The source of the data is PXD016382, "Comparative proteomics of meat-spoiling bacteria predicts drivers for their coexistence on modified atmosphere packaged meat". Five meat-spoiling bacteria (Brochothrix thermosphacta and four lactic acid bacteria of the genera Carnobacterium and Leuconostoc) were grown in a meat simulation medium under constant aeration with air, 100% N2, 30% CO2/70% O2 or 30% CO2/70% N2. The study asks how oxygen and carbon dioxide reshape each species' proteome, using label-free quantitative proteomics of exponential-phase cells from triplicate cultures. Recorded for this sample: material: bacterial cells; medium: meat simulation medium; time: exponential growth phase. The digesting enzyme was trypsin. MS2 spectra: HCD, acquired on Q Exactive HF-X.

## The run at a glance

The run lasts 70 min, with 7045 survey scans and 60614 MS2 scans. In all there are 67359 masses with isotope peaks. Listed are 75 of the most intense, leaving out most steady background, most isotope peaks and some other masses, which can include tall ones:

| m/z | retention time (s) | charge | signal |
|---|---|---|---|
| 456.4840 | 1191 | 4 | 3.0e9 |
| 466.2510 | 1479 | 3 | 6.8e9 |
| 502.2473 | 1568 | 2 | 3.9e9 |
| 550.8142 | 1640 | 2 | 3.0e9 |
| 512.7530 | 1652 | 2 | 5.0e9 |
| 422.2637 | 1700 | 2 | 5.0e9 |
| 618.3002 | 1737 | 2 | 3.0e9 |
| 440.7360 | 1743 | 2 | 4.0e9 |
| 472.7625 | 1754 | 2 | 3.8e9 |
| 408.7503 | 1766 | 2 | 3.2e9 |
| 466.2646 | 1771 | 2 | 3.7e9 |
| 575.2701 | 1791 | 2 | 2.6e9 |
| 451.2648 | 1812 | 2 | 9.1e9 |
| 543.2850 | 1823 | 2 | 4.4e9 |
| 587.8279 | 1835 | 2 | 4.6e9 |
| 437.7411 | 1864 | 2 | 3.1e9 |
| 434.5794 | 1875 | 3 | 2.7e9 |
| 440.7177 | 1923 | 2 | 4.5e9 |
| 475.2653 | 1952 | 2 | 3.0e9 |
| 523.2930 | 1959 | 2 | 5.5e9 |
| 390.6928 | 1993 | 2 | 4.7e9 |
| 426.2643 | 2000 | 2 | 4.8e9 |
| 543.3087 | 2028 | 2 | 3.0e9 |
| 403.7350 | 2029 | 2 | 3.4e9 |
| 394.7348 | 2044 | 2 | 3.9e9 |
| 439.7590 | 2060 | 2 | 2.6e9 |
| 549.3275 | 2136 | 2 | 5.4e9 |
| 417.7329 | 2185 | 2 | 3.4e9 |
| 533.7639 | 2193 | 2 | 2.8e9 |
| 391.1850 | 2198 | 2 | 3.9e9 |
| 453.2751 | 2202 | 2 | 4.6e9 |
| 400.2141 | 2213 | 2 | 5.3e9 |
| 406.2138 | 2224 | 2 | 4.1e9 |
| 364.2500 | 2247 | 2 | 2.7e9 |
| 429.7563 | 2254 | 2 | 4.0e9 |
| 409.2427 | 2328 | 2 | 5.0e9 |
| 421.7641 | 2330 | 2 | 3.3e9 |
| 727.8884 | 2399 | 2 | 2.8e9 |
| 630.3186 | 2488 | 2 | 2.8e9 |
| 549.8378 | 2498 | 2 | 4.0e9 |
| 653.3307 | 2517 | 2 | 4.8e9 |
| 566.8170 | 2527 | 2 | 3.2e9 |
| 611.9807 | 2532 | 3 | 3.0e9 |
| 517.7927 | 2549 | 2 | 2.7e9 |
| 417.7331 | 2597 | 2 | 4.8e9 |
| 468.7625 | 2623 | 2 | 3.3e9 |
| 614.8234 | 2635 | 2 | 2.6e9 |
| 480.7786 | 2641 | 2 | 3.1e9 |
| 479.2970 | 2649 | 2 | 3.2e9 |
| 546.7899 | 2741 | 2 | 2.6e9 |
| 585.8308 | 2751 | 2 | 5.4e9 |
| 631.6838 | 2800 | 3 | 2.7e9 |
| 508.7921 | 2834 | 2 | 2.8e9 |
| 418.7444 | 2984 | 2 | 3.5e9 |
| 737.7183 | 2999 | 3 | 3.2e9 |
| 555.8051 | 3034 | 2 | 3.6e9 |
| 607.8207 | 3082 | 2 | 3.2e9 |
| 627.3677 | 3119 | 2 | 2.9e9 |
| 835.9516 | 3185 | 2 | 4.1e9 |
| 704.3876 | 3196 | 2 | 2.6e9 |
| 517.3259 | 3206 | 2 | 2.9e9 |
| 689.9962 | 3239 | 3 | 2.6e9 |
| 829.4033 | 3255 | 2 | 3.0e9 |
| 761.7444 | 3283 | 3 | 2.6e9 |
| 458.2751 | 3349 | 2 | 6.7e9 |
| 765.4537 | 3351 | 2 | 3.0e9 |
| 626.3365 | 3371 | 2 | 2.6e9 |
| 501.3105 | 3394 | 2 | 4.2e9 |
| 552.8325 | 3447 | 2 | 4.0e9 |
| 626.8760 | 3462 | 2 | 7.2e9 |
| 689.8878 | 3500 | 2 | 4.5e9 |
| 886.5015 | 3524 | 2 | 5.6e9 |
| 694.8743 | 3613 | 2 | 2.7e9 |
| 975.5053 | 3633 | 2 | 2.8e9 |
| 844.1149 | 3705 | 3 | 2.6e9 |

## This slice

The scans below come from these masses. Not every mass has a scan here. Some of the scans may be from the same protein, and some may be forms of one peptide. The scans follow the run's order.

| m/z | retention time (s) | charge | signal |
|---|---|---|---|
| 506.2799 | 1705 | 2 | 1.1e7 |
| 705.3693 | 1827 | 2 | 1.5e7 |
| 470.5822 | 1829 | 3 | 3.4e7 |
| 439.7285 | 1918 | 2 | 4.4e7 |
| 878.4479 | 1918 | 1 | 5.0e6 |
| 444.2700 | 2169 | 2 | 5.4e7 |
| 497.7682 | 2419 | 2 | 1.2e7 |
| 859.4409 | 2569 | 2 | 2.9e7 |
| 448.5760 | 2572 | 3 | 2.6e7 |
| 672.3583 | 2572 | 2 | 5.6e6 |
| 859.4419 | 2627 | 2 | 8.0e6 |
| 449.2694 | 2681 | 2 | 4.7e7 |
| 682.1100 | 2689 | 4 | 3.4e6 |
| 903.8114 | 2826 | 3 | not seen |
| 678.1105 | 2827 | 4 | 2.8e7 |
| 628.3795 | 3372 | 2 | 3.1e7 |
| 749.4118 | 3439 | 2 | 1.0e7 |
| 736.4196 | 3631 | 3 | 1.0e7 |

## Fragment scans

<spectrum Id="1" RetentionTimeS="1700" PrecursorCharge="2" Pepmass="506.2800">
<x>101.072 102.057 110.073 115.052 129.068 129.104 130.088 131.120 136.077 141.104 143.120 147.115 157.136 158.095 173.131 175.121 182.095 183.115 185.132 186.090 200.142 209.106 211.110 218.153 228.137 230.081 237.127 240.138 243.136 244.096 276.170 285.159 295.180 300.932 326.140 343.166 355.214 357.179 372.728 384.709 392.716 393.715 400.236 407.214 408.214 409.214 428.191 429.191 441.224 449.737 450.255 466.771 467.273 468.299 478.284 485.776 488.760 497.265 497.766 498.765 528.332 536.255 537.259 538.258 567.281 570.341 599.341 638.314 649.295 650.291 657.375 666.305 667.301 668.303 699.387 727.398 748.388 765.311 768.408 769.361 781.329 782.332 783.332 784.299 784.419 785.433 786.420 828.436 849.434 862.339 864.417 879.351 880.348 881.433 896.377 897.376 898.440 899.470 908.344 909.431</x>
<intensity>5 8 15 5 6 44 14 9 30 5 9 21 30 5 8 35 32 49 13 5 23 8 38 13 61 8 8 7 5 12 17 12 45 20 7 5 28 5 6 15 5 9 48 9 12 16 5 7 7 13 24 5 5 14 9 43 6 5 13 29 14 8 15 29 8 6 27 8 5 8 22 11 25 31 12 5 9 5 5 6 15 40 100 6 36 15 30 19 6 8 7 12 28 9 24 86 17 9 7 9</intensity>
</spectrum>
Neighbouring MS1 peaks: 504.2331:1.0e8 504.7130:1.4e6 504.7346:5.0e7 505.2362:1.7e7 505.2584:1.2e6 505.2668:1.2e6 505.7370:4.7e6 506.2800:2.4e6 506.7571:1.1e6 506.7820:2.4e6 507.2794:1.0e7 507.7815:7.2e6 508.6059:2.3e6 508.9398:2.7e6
Matched peaks: 147.115 is y1 +K; 218.153 is y2 +A; 355.214 is y3 +H; 468.299 is y4 +L; 599.341 is y5 +M; 727.398 is y6 +Q; 784.419 is y7 +G; 392.716 is y7^2+; 449.737 is y8^2+ +N; 228.137 is b2 +LN; 285.159 is b3 +G; 129.104 is y1-H2O; 130.088 is y1-NH3; 881.433 is y8-NH3; 441.224 is y8-NH3^2+; 211.110 is b2-NH3; 200.142 is a2; 497.766 is precursor-NH3^2+; 101.072 is imm Q; 110.073 is imm H
Plausible peptides:
* LNGQMLHAK (almost certain, 99%)
Protein: Pseudouridine synthase (C122C_0330, A0A9Q3SXQ6)

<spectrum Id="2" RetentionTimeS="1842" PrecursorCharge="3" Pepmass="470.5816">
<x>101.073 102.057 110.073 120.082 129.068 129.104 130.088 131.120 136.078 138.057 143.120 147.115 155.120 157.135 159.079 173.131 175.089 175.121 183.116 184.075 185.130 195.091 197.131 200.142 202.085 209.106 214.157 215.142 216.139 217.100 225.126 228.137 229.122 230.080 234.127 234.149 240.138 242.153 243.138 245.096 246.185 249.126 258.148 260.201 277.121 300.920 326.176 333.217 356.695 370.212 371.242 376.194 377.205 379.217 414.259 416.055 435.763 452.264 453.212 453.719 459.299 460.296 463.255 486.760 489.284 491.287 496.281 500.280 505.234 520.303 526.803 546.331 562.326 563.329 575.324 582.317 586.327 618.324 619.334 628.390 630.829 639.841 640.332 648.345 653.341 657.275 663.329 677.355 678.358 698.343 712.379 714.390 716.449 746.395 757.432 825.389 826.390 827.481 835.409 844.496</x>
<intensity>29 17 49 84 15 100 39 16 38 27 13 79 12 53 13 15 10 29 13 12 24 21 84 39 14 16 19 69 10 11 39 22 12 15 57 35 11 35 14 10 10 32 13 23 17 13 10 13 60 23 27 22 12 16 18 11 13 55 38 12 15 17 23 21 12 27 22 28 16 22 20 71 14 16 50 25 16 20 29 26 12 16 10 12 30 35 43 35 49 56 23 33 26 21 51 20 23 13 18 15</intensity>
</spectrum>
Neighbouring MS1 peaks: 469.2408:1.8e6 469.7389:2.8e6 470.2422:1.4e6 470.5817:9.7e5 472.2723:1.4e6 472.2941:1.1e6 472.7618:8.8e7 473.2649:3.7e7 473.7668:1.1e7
Matched peaks: 147.115 is y1 +K; 260.201 is y2 +L; 459.299 is y4 +AQ; 546.331 is y5 +S; 844.496 is y8 +QGL; 491.287 is y9^2+ +H; 526.803 is y10^2+ +A; 648.345 is y12^2+ +DQ; 230.080 is b2 +ND; 129.104 is y1-H2O; 130.088 is y1-NH3; 827.481 is y8-NH3; 582.317 is y11-NH3^2+; 202.085 is a2; 101.073 is imm Q; 110.073 is imm H
Plausible peptides:
* NDQAHQGLSAQLK (almost certain, 99%)
Protein: Pseudouridine synthase (C122C_0330, A0A9Q3SXQ6)

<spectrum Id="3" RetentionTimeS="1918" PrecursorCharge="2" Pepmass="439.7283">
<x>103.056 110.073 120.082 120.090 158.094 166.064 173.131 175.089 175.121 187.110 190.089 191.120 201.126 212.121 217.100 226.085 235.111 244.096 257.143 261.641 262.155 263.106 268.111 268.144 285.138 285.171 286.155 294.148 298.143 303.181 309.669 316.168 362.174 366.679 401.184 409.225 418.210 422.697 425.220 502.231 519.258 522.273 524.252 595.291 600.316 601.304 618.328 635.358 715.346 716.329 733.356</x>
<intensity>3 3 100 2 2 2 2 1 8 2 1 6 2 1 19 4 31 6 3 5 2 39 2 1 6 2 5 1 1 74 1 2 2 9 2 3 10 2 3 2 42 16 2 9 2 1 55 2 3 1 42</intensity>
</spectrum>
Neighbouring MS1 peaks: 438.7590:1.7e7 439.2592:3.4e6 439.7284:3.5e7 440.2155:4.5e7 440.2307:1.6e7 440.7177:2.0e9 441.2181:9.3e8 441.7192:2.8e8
Matched peaks: 175.121 is y1 +R; 262.155 is y2 +S; 425.220 is y3 +Y; 522.273 is y4 +P; 261.641 is y4^2+; 635.358 is y5 +L; 244.096 is b2 +EN; 158.094 is y1-NH3; 618.328 is y5-NH3; 309.669 is y5-NH3^2+; 226.085 is b2-H2O
Plausible peptides:
* ENLPYSR (almost certain, 99%)
Protein: Pseudouridine synthase (C122C_0330, A0A9Q3SXQ6)
Likely also present: FDVTDQR/2 at m/z 440.72, with 263.106 is b2; 303.181 is y2; 362.174 is b3; 418.210 is y3; 519.258 is y4; 733.356 is y6

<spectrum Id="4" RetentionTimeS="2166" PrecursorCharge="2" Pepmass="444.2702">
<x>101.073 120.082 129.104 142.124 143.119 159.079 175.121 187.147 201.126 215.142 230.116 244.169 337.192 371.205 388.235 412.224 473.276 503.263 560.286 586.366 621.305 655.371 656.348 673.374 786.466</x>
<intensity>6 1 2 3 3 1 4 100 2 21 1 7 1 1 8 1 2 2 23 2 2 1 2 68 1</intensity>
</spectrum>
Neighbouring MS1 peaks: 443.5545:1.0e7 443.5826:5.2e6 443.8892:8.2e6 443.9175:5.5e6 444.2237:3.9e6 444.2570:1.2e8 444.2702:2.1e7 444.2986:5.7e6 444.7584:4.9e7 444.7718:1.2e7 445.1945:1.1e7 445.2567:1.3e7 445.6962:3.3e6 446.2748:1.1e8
Matched peaks: 244.169 is y2 +PK; 473.276 is y4 +TQ; 586.366 is y5 +L; 673.374 is y6 +S; 337.192 is y6^2+; 786.466 is y7 +L; 215.142 is b2 +TL; 129.104 is y1-H2O; 655.371 is y6-H2O; 187.147 is a2; 201.126 is int(LS); 230.116 is int(TQ); 101.073 is imm Q
Plausible peptides:
* TLSLTQPK (almost certain, 98%)
Protein: Pseudouridine synthase (C122C_0330, A0A9Q3SXQ6)

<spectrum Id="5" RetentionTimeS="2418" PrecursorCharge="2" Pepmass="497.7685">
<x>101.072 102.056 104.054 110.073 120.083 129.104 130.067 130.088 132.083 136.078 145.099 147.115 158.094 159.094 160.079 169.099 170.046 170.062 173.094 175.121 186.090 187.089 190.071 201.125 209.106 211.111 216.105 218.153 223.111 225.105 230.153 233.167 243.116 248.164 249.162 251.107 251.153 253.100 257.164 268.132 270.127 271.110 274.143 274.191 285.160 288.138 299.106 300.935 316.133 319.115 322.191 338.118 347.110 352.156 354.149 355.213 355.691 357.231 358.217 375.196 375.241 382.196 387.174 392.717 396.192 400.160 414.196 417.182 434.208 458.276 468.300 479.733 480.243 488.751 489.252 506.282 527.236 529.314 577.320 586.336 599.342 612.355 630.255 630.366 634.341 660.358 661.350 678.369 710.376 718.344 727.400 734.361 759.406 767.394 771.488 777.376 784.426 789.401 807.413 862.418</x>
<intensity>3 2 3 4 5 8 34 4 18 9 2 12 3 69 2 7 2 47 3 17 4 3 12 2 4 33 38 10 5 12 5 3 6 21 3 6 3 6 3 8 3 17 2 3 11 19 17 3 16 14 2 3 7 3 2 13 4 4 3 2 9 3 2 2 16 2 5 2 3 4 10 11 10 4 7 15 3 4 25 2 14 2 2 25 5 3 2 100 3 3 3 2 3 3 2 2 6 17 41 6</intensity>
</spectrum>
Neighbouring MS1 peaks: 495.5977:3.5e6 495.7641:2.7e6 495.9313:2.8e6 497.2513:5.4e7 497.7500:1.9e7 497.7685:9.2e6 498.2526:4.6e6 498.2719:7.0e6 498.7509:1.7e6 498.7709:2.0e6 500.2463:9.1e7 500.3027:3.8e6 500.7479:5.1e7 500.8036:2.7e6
Relative to scan 1, the neutral mass is about 17.02 Da lighter. The peaks in common include that scan's y1, y2, y3, y4, y5, y6, y7 and y7^2+. Shifted by that mass: scan 1's b2 to 211.111, b3 to 268.132.
Matched peaks: 147.115 is y1 +K; 218.153 is y2 +A; 355.213 is y3 +H; 468.300 is y4 +L; 599.342 is y5 +M; 727.400 is y6 +Q; 784.426 is y7 +G; 392.717 is y7^2+; 211.111 is b2 +LN(-nh3); 268.132 is b3 +G; 396.192 is b4 +Q; 527.236 is b5 +M; 777.376 is b7 +LH; 129.104 is y1-H2O; 130.088 is y1-NH3; 201.125 is y2-NH3; 710.376 is y6-NH3; 355.691 is y6-NH3^2+; 767.394 is y7-NH3; 251.107 is b3-NH3; 489.252 is precursor-NH3^2+; 101.072 is imm Q; 104.054 is imm M; 110.073 is imm H
Plausible peptides:
* LN(-nh3)GQMLHAK (more likely than not, 75%)
Protein: Pseudouridine synthase (C122C_0330, A0A9Q3SXQ6), if the peptide is right

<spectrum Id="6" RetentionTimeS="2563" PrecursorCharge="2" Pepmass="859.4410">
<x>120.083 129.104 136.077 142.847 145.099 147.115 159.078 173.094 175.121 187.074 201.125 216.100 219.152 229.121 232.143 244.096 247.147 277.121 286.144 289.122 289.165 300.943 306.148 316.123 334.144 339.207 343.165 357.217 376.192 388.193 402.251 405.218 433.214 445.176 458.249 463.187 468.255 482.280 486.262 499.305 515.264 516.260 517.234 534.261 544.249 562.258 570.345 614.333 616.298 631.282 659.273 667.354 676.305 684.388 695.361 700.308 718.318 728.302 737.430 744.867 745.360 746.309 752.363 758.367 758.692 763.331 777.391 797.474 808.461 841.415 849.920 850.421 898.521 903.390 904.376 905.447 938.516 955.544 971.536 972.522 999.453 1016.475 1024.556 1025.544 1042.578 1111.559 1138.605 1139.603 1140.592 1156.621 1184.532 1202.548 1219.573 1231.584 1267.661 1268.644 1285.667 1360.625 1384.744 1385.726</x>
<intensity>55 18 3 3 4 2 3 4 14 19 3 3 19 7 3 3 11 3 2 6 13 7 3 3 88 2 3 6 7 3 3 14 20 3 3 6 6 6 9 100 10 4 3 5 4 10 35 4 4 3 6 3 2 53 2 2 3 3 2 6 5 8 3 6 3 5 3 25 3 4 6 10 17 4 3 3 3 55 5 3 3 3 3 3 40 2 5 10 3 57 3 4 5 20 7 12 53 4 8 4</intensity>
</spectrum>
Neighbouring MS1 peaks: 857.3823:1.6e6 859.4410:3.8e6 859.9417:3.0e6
Matched peaks: 175.121 is y1 +R; 289.165 is y2 +N; 402.251 is y3 +I; 499.305 is y4 +P; 570.345 is y5 +A; 684.388 is y6 +N; 797.474 is y7 +I; 898.521 is y8 +T; 955.544 is y9 +G; 1042.578 is y10 +S; 1156.621 is y11 +N; 1285.667 is y12 +E; 1384.744 is y13 +V; 187.074 is b2 +GE; 334.144 is b3 +F; 433.214 is b4 +V; 562.258 is b5 +E; 676.305 is b6 +N; 763.331 is b7 +S; 1219.573 is b12; 482.280 is y4-NH3; 667.354 is y6-NH3; 938.516 is y9-NH3; 1025.544 is y10-NH3; 1138.605 is y11-H2O; 1139.603 is y11-NH3; 1267.661 is y12-H2O; 1268.644 is y12-NH3; 544.249 is b5-H2O; 659.273 is b6-NH3; 746.309 is b7-NH3; 903.390 is b9-H2O; 904.376 is b9-NH3; 1016.475 is b10-H2O; 1202.548 is b12-NH3; 159.078 is a2; 306.148 is a3; 405.218 is a4; 534.261 is a5; 201.125 is int(VE-CO); 216.100 is int(EN-CO); 219.152 is int(FV-CO); 229.121 is int(VE); 244.096 is int(EN); 247.147 is int(FV); 277.121 is int(EF); 343.165 is int(VEN); 376.192 is int(EFV); 120.083 is imm F
Plausible peptides:
* GEFVENSGTINAPINR (almost certain, 99%)
Protein: Pseudouridine synthase (C122C_0330, A0A9Q3SXQ6)

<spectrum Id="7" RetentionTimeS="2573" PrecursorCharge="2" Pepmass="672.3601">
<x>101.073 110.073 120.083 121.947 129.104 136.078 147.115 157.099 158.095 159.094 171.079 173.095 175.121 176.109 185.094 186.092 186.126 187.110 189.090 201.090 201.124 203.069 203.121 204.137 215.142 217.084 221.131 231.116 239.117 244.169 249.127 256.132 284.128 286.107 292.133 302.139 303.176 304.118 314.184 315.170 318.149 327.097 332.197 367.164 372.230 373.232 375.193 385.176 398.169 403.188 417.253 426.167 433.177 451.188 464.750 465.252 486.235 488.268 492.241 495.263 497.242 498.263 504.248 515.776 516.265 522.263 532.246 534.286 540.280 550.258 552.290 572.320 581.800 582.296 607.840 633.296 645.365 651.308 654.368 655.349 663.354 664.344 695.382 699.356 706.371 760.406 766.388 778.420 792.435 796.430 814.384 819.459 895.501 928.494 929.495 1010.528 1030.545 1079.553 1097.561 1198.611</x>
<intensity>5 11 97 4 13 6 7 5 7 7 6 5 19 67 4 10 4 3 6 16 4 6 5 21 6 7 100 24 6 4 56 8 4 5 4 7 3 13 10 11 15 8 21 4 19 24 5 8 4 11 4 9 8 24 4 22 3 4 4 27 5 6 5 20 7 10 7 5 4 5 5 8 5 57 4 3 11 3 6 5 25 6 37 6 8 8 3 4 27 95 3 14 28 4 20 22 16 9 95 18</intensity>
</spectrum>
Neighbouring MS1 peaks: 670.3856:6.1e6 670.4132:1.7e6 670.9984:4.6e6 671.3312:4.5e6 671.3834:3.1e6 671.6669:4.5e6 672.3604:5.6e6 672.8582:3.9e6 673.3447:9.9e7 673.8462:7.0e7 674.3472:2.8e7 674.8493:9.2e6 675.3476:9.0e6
Matched peaks: 175.121 is y1 +R; 417.253 is y3 +IE; 645.365 is y5 +EV; 792.435 is y6 +F; 929.495 is y7 +H; 465.252 is y7^2+; 1030.545 is y8 +T; 515.776 is y8^2+; 572.320 is y9^2+ +I; 607.840 is y10^2+ +A; 201.090 is b2 +EA; 552.290 is b5 +ITH; 699.356 is b6 +F; 158.095 is y1-NH3; 314.184 is y5-H2O^2+; 173.095 is a2; 663.354 is precursor-H2O^2+; 110.073 is imm H; 120.083 is imm F
Plausible peptides:
* EAITHFEVIER (almost certain, 99%)
Protein: Pseudouridine synthase (C122C_0330, A0A9Q3SXQ6)
Likely also present: FTSDVTLSYQGK/2 at m/z 673.34, with 147.115 is y1; 204.137 is y2; 249.127 is b2; 332.197 is y3; 451.188 is b4; 495.263 is y4; 550.258 is b5; 582.296 is y5; 651.308 is b6; 695.382 is y6; 796.430 is y7; 895.501 is y8; 1010.528 is y9; 1097.561 is y10; 1198.611 is y11

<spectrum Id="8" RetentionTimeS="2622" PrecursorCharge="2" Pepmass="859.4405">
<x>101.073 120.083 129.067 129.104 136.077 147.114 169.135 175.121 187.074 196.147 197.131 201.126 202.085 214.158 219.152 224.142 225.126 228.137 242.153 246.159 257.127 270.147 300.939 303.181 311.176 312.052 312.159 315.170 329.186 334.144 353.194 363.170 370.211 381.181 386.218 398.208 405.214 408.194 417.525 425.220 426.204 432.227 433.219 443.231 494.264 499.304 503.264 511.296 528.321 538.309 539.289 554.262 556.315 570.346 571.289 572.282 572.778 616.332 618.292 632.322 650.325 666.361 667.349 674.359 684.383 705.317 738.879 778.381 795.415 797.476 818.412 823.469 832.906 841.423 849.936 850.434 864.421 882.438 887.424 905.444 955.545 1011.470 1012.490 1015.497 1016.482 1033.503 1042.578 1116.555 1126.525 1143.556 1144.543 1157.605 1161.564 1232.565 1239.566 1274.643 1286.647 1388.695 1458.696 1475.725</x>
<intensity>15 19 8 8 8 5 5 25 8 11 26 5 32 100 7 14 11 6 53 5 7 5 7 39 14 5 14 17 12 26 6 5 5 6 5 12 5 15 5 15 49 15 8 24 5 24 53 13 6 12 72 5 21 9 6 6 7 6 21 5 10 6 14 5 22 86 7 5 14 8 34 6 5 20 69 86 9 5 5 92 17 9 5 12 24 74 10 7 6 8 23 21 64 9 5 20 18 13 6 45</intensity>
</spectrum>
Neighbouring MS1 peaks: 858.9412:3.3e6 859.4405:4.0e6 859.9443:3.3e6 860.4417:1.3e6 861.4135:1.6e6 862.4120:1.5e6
The same precursor as scan 6. Shared peaks include that scan's b4, y1, y4, y5, y6, y7, y9 and y10.
Matched peaks: 175.121 is y1 +R; 499.304 is y4 +PIN; 570.346 is y5 +A; 684.383 is y6 +N; 797.476 is y7 +I; 955.545 is y9 +GT; 1042.578 is y10 +S; 187.074 is b2 +GE; 334.144 is b3 +F; 433.219 is b4 +V; 1016.482 is b10-H2O; 850.434 is precursor-H2O^2+; 120.083 is imm F
Plausible peptides:
* GEFVENSGTINAPINR (almost certain, 98%)
Protein: Pseudouridine synthase (C122C_0330, A0A9Q3SXQ6)
Likely also present: QISNLQQSISDAEQR/2 at m/z 858.93, with 242.153 is b2; 303.181 is y2; 329.186 is b3; 432.227 is y3; 443.231 is b4; 503.264 is y4; 556.315 is b5; 618.292 is y5; 818.412 is y7; 905.444 is y8; 1033.503 is y9; 1161.564 is y10; 1274.643 is y11; 1388.695 is y12; 1475.725 is y13

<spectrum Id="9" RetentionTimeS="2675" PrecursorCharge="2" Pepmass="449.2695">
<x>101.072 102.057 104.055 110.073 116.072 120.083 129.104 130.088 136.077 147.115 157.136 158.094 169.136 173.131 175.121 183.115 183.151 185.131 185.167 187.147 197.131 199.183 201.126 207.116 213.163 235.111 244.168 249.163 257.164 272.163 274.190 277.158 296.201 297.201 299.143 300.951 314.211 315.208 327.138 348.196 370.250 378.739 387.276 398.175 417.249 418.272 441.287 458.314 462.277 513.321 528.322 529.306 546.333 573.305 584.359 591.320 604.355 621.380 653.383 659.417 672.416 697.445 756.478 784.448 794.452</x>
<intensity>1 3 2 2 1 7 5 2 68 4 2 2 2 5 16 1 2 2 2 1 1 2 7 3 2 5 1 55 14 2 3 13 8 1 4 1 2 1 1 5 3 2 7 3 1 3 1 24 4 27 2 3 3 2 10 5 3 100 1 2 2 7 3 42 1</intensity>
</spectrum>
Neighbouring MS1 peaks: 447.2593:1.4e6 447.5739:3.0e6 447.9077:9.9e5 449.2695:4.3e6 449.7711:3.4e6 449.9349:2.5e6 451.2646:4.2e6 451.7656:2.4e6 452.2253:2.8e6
Matched peaks: 175.121 is y1 +R; 274.190 is y2 +V; 387.276 is y3 +L; 458.314 is y4 +A; 621.380 is y5 +Y; 784.448 is y6 +Y; 277.158 is b2 +IY; 158.094 is y1-NH3; 257.164 is y2-NH3; 370.250 is y3-NH3; 441.287 is y4-NH3; 604.355 is y5-NH3; 249.163 is a2; 157.136 is int(AL-CO); 185.131 is int(AL); 185.167 is int(LV-CO); 207.116 is int(YA-CO); 213.163 is int(LV); 235.111 is int(YA); 299.143 is int(YY-CO); 327.138 is int(YY); 348.196 is int(YAL); 398.175 is int(YYA); 136.077 is imm Y
Plausible peptides:
* IYYALVR (almost certain, 99%)
Protein: Pseudouridine synthase (C122C_0330, A0A9Q3SXQ6)
Likely also present: KSVFEPLQTGIK/3 at m/z 449.60, with 147.115 is y1; 315.208 is b3; 418.272 is y4; 462.277 is b4; 546.333 is y5; 591.320 is b5; 659.417 is y6

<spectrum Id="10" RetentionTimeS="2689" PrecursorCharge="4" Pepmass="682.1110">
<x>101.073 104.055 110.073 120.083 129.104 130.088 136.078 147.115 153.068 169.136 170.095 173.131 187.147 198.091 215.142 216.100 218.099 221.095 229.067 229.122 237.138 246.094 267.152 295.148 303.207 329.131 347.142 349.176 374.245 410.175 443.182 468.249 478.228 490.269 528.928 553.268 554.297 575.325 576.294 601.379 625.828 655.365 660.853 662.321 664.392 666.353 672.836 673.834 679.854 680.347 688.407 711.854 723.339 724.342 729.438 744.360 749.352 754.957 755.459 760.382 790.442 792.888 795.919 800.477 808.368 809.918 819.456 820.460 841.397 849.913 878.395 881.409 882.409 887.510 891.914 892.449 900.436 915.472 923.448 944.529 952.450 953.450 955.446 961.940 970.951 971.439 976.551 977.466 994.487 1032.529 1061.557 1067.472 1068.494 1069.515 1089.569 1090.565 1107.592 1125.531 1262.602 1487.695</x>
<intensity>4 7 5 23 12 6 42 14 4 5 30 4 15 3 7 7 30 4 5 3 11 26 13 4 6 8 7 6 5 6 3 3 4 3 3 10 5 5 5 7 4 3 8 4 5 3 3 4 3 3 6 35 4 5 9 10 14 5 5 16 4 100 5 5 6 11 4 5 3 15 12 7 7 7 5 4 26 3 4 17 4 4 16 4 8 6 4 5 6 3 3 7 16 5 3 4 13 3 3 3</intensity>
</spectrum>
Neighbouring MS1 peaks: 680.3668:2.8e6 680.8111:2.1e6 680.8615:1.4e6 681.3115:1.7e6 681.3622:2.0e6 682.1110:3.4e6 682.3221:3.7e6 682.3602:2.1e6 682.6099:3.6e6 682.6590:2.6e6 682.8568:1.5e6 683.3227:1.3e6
Matched peaks: 147.115 is y1 +K; 303.207 is y3 +GV; 374.245 is y4 +A; 601.379 is y6 +NL; 729.438 is y7 +Q; 800.477 is y8 +A; 887.510 is y9 +S; 944.529 is y10 +G; 1107.592 is y11 +Y; 554.297 is y11^2+; 237.138 is b2 +VH; 955.446 is b8; 478.228 is b8^2+; 576.294 is b10^2+ +PV; 625.828 is b11^2+ +V; 711.854 is b13^2+ +GD; 760.382 is b14^2+ +P; 809.918 is b15^2+ +V; 129.104 is y1-H2O; 130.088 is y1-NH3; 1089.569 is y11-H2O; 1090.565 is y11-NH3; 198.091 is int(GSA-H2O); 216.100 is int(GSA); 468.249 is int(PVVGD); 101.073 is imm Q; 104.055 is imm M; 110.073 is imm H; 136.078 is imm Y
Plausible peptides:
* VHM(ox)TYIGHPVVGDPVYGSAQNLAGVK (almost certain, 99%)
Protein: Pseudouridine synthase (C122C_0330, A0A9Q3SXQ6)
Likely also present: NMTNPPQHMAEQLGFSDK/3 at m/z 682.32, with 246.094 is b2; 347.142 is b3; 349.176 is y3; 553.268 is y5; 666.353 is y6; 1262.602 is y11

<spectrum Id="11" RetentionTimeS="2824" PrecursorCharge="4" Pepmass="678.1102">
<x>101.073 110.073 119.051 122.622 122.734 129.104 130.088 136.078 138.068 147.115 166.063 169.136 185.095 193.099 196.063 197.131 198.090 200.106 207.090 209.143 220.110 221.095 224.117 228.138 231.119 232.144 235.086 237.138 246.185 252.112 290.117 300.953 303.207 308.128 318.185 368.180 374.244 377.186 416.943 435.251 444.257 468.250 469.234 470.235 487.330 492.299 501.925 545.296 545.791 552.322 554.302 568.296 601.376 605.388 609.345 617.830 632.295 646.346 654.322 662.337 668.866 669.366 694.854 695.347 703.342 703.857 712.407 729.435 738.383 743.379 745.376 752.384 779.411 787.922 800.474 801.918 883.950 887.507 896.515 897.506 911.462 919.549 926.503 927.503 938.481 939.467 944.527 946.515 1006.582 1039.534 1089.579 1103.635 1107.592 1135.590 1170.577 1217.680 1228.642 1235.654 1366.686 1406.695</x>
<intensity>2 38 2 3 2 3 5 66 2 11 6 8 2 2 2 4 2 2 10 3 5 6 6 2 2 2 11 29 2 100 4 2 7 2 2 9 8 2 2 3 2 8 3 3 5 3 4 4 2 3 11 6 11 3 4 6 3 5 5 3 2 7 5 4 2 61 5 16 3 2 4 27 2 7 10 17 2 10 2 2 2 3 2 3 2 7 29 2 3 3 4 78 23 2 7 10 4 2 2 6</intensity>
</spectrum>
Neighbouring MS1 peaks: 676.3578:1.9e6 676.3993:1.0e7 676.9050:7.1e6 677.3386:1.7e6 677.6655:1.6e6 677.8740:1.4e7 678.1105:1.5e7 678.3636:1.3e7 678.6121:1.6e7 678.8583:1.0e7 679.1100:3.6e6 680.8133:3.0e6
Against scan 10, the neutral mass is about 16.00 Da lighter. Recurring here: scan 10's y4, y6, y7, y8, y9, y10, y11 and y11^2+. Shifted by that mass, divided by the ion's charge: that scan's b8^2+ to 470.235, b10^2+ to 568.296, b11^2+ to 617.830, b13^2+ to 703.857, b14^2+ to 752.384.
Matched peaks: 147.115 is y1 +K; 246.185 is y2 +V; 303.207 is y3 +G; 374.244 is y4 +A; 487.330 is y5 +L; 601.376 is y6 +N; 729.435 is y7 +Q; 800.474 is y8 +A; 887.507 is y9 +S; 444.257 is y9^2+; 944.527 is y10 +G; 1107.592 is y11 +Y; 554.302 is y11^2+; 738.383 is y15^2+; 787.922 is y16^2+ +V; 237.138 is b2 +VH; 368.180 is b3 +M; 469.234 is b4 +T; 632.295 is b5 +Y; 745.376 is b6 +I; 939.467 is b8 +GH; 470.235 is b8^2+; 1135.590 is b10 +PV; 568.296 is b10^2+; 617.830 is b11^2+ +V; 646.346 is b12^2+ +G; 1406.695 is b13 +D; 703.857 is b13^2+; 752.384 is b14^2+ +P; 501.925 is b14^3+; 801.918 is b15^2+ +V; 129.104 is y1-H2O; 130.088 is y1-NH3; 712.407 is y7-NH3; 435.251 is y9-H2O^2+; 927.503 is y10-NH3; 1089.579 is y11-H2O; 545.296 is y11-H2O^2+; 545.791 is y11-NH3^2+; 779.411 is y16-NH3^2+; 1228.642 is y24-NH3^2+; 694.854 is b13-H2O^2+; 743.379 is b14-H2O^2+; 209.143 is a2; 911.462 is a8; 169.136 is int(PV-CO); 193.099 is int(YG-CO); 197.131 is int(PV); 200.106 is int(AQ); 221.095 is int(YG); 228.138 is int(NL); 290.117 is int(YGS-H2O); 308.128 is int(YGS); 468.250 is int(PVVGD); 101.073 is imm Q; 110.073 is imm H; 136.078 is imm Y
Plausible peptides:
* VHMTYIGHPVVGDPVYGSAQNLAGVK (almost certain, 99%)
Protein: Pseudouridine synthase (C122C_0330, A0A9Q3SXQ6)

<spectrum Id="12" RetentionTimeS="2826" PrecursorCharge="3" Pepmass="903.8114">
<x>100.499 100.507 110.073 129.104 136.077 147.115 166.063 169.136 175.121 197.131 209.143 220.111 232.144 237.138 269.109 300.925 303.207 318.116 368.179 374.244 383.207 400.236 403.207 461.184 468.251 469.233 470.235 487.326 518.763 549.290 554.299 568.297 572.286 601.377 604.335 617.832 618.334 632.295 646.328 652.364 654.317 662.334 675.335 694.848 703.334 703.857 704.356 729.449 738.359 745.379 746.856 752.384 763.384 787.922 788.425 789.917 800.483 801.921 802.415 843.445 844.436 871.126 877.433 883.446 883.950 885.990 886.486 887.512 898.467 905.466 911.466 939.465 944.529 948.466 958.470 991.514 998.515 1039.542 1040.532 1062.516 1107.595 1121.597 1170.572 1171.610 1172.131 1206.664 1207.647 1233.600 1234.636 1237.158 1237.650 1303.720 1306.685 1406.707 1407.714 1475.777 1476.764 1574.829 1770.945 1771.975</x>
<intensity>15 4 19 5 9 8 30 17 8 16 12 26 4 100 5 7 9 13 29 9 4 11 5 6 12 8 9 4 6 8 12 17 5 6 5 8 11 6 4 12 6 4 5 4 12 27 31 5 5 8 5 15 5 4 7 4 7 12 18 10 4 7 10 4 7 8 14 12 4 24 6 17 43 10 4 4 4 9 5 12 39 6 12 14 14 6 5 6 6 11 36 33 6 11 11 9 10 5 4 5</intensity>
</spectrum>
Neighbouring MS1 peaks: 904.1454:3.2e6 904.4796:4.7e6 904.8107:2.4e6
Same neutral mass as scan 11, in a different charge state and at about the same time. Recurring here: that scan's y4, y5, y6, y9, y10, y11, y11^2+ and y16^2+.
Matched peaks: 147.115 is y1 +K; 303.207 is y3 +GV; 374.244 is y4 +A; 487.326 is y5 +L; 601.377 is y6 +N; 887.512 is y9 +SAQ; 944.529 is y10 +G; 1107.595 is y11 +Y; 554.299 is y11^2+; 1206.664 is y12 +V; 1303.720 is y13 +P; 652.364 is y13^2+; 1475.777 is y15 +GD; 1574.829 is y16 +V; 787.922 is y16^2+; 1770.945 is y18 +PV; 885.990 is y18^2+; 1237.158 is y24^2+; 237.138 is b2 +VH; 368.179 is b3 +M; 469.233 is b4 +T; 632.295 is b5 +Y; 745.379 is b6 +I; 939.465 is b8 +GH; 470.235 is b8^2+; 518.763 is b9^2+ +P; 568.297 is b10^2+ +V; 617.832 is b11^2+ +V; 1406.707 is b13 +GD; 703.857 is b13^2+; 752.384 is b14^2+ +P; 801.921 is b15^2+ +V; 883.446 is b16^2+ +Y; 129.104 is y1-H2O; 694.848 is b13-H2O^2+; 209.143 is a2; 911.466 is a8; 169.136 is int(PV-CO); 197.131 is int(PV); 269.109 is int(HM); 468.251 is int(PVVGD); 110.073 is imm H; 136.077 is imm Y; 618.334 is b11^2+ isotope; 704.356 is b13^2+ isotope; 883.950 is b16^2+ isotope; 886.486 is y18^2+ isotope; 1407.714 is b13 isotope
Plausible peptides:
* VHMTYIGHPVVGDPVYGSAQNLAGVK (almost certain, 99%)
Protein: Pseudouridine synthase (C122C_0330, A0A9Q3SXQ6)

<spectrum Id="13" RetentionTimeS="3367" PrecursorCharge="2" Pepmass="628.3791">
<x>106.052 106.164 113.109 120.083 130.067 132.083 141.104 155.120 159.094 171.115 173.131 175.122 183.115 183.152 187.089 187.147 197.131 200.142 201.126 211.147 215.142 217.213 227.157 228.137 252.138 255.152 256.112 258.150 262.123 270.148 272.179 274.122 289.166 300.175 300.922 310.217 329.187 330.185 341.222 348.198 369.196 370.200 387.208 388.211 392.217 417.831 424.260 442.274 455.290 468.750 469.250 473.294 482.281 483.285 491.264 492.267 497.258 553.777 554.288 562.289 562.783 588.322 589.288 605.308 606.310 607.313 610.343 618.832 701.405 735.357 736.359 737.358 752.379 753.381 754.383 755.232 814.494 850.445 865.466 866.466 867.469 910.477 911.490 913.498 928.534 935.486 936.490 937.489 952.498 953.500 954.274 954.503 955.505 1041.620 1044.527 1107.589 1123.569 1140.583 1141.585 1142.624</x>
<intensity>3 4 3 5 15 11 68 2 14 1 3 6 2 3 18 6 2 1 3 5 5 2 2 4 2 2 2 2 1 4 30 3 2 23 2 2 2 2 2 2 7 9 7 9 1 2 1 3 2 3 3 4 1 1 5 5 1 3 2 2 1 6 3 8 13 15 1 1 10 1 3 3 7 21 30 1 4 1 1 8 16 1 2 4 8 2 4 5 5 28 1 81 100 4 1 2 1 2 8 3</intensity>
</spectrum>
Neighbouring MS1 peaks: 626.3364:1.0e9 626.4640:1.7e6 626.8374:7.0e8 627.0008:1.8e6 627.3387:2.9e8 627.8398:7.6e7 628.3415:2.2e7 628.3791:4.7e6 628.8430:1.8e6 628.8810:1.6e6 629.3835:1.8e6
Matched peaks: 175.122 is y1 +R; 473.294 is y4 +QIG; 588.322 is y5 +D; 701.405 is y6 +I; 814.494 is y7 +I; 928.534 is y8 +N; 1041.620 is y9 +I; 215.142 is b2 +IT; 442.274 is b4 +IN; 197.131 is b2-H2O; 310.217 is b3-H2O; 424.260 is b4-H2O; 187.147 is a2
Plausible peptides:
* ITINIIDQIGR (highly likely, 90%)
Protein: Pseudouridine synthase (C122C_0330, A0A9Q3SXQ6)

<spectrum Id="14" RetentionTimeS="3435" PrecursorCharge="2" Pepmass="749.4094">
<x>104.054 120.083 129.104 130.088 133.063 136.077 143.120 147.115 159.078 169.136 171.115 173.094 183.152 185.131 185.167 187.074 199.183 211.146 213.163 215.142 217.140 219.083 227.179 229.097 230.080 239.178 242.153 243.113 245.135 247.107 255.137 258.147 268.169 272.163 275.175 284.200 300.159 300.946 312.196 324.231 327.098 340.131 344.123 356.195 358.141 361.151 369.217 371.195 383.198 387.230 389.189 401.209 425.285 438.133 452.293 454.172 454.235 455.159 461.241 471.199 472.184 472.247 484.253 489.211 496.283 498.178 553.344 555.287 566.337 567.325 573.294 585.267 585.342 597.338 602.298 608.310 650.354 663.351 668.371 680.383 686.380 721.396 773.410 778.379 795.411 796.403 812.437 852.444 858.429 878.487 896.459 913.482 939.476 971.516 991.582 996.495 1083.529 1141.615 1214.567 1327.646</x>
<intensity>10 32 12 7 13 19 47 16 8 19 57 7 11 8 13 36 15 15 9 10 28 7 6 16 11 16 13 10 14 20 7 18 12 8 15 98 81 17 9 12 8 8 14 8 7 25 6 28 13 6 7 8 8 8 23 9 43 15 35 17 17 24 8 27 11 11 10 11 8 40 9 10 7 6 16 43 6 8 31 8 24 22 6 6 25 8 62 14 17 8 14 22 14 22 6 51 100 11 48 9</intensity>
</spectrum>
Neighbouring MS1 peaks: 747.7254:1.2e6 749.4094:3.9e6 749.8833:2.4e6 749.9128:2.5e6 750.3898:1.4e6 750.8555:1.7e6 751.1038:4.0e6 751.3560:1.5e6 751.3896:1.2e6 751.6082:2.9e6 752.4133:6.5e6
Matched peaks: 133.063 is y1 +N; 247.107 is y2 +N; 361.151 is y3 +N; 489.211 is y4 +Q; 602.298 is y5 +I; 812.437 is y7 +PI; 913.482 is y8 +T; 187.074 is b2 +DA; 300.159 is b3 +L; 371.195 is b4 +A; 472.247 is b5 +T; 686.380 is b7 +LT; 229.097 is y2-H2O; 230.080 is y2-NH3; 344.123 is y3-NH3; 471.199 is y4-H2O; 472.184 is y4-NH3; 585.267 is y5-NH3; 795.411 is y7-NH3; 896.459 is y8-NH3; 454.235 is b5-H2O; 567.325 is b6-H2O; 668.371 is b7-H2O; 159.078 is a2; 272.163 is a3; 312.196 is int(LTP); 324.231 is int(PII); 356.195 is int(IQN); 387.230 is int(ATLT); 425.285 is int(LTPI); 452.293 is int(PIIQ); 566.337 is int(PIIQN); 680.383 is int(PIIQNN)
Plausible peptides:
* DALATLTPIIQNNN (almost certain, 99%)
Protein: Pseudouridine synthase (C122C_0330, A0A9Q3SXQ6)
Likely also present: GILMSGSMIFGEQK/2 at m/z 749.38, with 147.115 is y1; 171.115 is b2; 275.175 is y2; 284.200 is b3; 461.241 is y4; 608.310 is y5; 721.396 is y6; 852.444 is y7; 939.476 is y8; 996.495 is y9; 1083.529 is y10; 1214.567 is y11; 1327.646 is y12

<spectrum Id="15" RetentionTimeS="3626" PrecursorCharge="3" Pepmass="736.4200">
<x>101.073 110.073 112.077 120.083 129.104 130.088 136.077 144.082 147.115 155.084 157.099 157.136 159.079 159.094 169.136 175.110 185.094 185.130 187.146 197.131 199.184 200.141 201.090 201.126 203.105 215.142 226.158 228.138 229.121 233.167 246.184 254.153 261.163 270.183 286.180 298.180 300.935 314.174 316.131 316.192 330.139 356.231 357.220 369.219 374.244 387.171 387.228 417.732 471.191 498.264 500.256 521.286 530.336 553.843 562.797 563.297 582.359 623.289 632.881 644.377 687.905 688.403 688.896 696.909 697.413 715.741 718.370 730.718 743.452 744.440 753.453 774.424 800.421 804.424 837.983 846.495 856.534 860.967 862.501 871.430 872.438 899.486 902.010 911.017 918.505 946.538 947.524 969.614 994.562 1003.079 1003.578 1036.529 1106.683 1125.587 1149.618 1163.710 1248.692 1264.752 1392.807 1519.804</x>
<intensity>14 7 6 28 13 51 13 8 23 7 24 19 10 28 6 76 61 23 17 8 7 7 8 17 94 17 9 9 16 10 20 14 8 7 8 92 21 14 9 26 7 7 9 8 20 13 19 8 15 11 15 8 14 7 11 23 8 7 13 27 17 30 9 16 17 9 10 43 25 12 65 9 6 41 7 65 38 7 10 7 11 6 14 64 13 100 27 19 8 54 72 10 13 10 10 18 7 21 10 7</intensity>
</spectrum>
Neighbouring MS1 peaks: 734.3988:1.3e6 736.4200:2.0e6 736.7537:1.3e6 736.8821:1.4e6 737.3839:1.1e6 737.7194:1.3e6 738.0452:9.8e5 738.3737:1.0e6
Matched peaks: 147.115 is y1 +K; 246.184 is y2 +V; 374.244 is y3 +Q; 530.336 is y5 +GV; 644.377 is y6 +N; 743.452 is y7 +V; 856.534 is y8 +L; 969.614 is y9 +I; 1106.683 is y10 +H; 553.843 is y10^2+; 1163.710 is y11 +G; 582.359 is y11^2+; 1264.752 is y12 +T; 632.881 is y12^2+; 1392.807 is y13 +Q; 696.909 is y13^2+; 753.453 is y14^2+ +L; 846.495 is y15^2+ +W; 911.017 is y16^2+ +E; 946.538 is y17^2+ +A; 1003.079 is y18^2+ +L; 203.105 is b2 +TT; 316.192 is b3 +L; 387.228 is b4 +A; 129.104 is y1-H2O; 130.088 is y1-NH3; 356.231 is y3-H2O; 357.220 is y3-NH3; 687.905 is y13-H2O^2+; 688.403 is y13-NH3^2+; 744.440 is y14-H2O^2+; 837.983 is y15-NH3^2+; 902.010 is y16-H2O^2+; 994.562 is y18-NH3^2+; 185.094 is b2-H2O; 298.180 is b3-H2O; 369.219 is b4-H2O; 498.264 is b5-H2O; 175.110 is a2; 157.099 is int(GV); 157.136 is int(LA-CO); 159.079 is int(TG); 185.130 is int(LA); 187.146 is int(TL-CO); 197.131 is int(TL-H2O); 200.141 is int(VQ-CO); 201.090 is int(AE); 215.142 is int(TL); 228.138 is int(VQ); 286.180 is int(TLA); 314.174 is int(LAE); 316.131 is int(EW); 387.171 is int(AEW); 500.256 is int(LAEW); 101.073 is imm Q; 110.073 is imm H; 159.094 is imm W; 697.413 is y13^2+ isotope; 1003.578 is y18^2+ isotope
Plausible peptides:
* TTLAEWLQTGHILVNGVQVK (almost certain, 99%)
Protein: Pseudouridine synthase (C122C_0330, A0A9Q3SXQ6)

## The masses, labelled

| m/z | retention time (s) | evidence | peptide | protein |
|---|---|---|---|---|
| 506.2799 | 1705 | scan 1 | LNGQMLHAK | Pseudouridine synthase (A0A9Q3SXQ6) |
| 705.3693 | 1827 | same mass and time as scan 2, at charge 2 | NDQAHQGLSAQLK | Pseudouridine synthase (A0A9Q3SXQ6) |
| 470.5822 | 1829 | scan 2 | NDQAHQGLSAQLK | Pseudouridine synthase (A0A9Q3SXQ6) |
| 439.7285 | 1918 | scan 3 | ENLPYSR | Pseudouridine synthase (A0A9Q3SXQ6) |
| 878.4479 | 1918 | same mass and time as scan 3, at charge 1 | ENLPYSR | Pseudouridine synthase (A0A9Q3SXQ6) |
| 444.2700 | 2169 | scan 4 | TLSLTQPK | Pseudouridine synthase (A0A9Q3SXQ6) |
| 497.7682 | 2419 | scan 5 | LN(-nh3)GQMLHAK (uncertain) | Pseudouridine synthase (A0A9Q3SXQ6), if the peptide is right |
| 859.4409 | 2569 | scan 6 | GEFVENSGTINAPINR | Pseudouridine synthase (A0A9Q3SXQ6) |
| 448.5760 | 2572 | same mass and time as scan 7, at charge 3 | EAITHFEVIER | Pseudouridine synthase (A0A9Q3SXQ6) |
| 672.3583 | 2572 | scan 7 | EAITHFEVIER | Pseudouridine synthase (A0A9Q3SXQ6) |
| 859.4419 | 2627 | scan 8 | GEFVENSGTINAPINR | Pseudouridine synthase (A0A9Q3SXQ6) |
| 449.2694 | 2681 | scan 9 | IYYALVR | Pseudouridine synthase (A0A9Q3SXQ6) |
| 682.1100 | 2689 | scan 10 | VHM(ox)TYIGHPVVGDPVYGSAQNLAGVK | Pseudouridine synthase (A0A9Q3SXQ6) |
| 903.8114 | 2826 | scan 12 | VHMTYIGHPVVGDPVYGSAQNLAGVK | Pseudouridine synthase (A0A9Q3SXQ6) |
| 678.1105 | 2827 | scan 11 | VHMTYIGHPVVGDPVYGSAQNLAGVK | Pseudouridine synthase (A0A9Q3SXQ6) |
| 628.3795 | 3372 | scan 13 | ITINIIDQIGR | Pseudouridine synthase (A0A9Q3SXQ6) |
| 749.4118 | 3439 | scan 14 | DALATLTPIIQNNN | Pseudouridine synthase (A0A9Q3SXQ6) |
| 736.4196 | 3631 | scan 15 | TTLAEWLQTGHILVNGVQVK | Pseudouridine synthase (A0A9Q3SXQ6) |

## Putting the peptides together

- Scans 1, 2, 3, 4, 6, 7, 8, 9, 10, 11, 12, 13, 14 and 15: 11 peptides of Pseudouridine synthase (C122C_0330, A0A9Q3SXQ6). These scans cover residues 5-15, 23-49, 148-160, 167-189, 205-215, 236-278 and 295-308 of its 308 residues. Scan 5 may belong here too.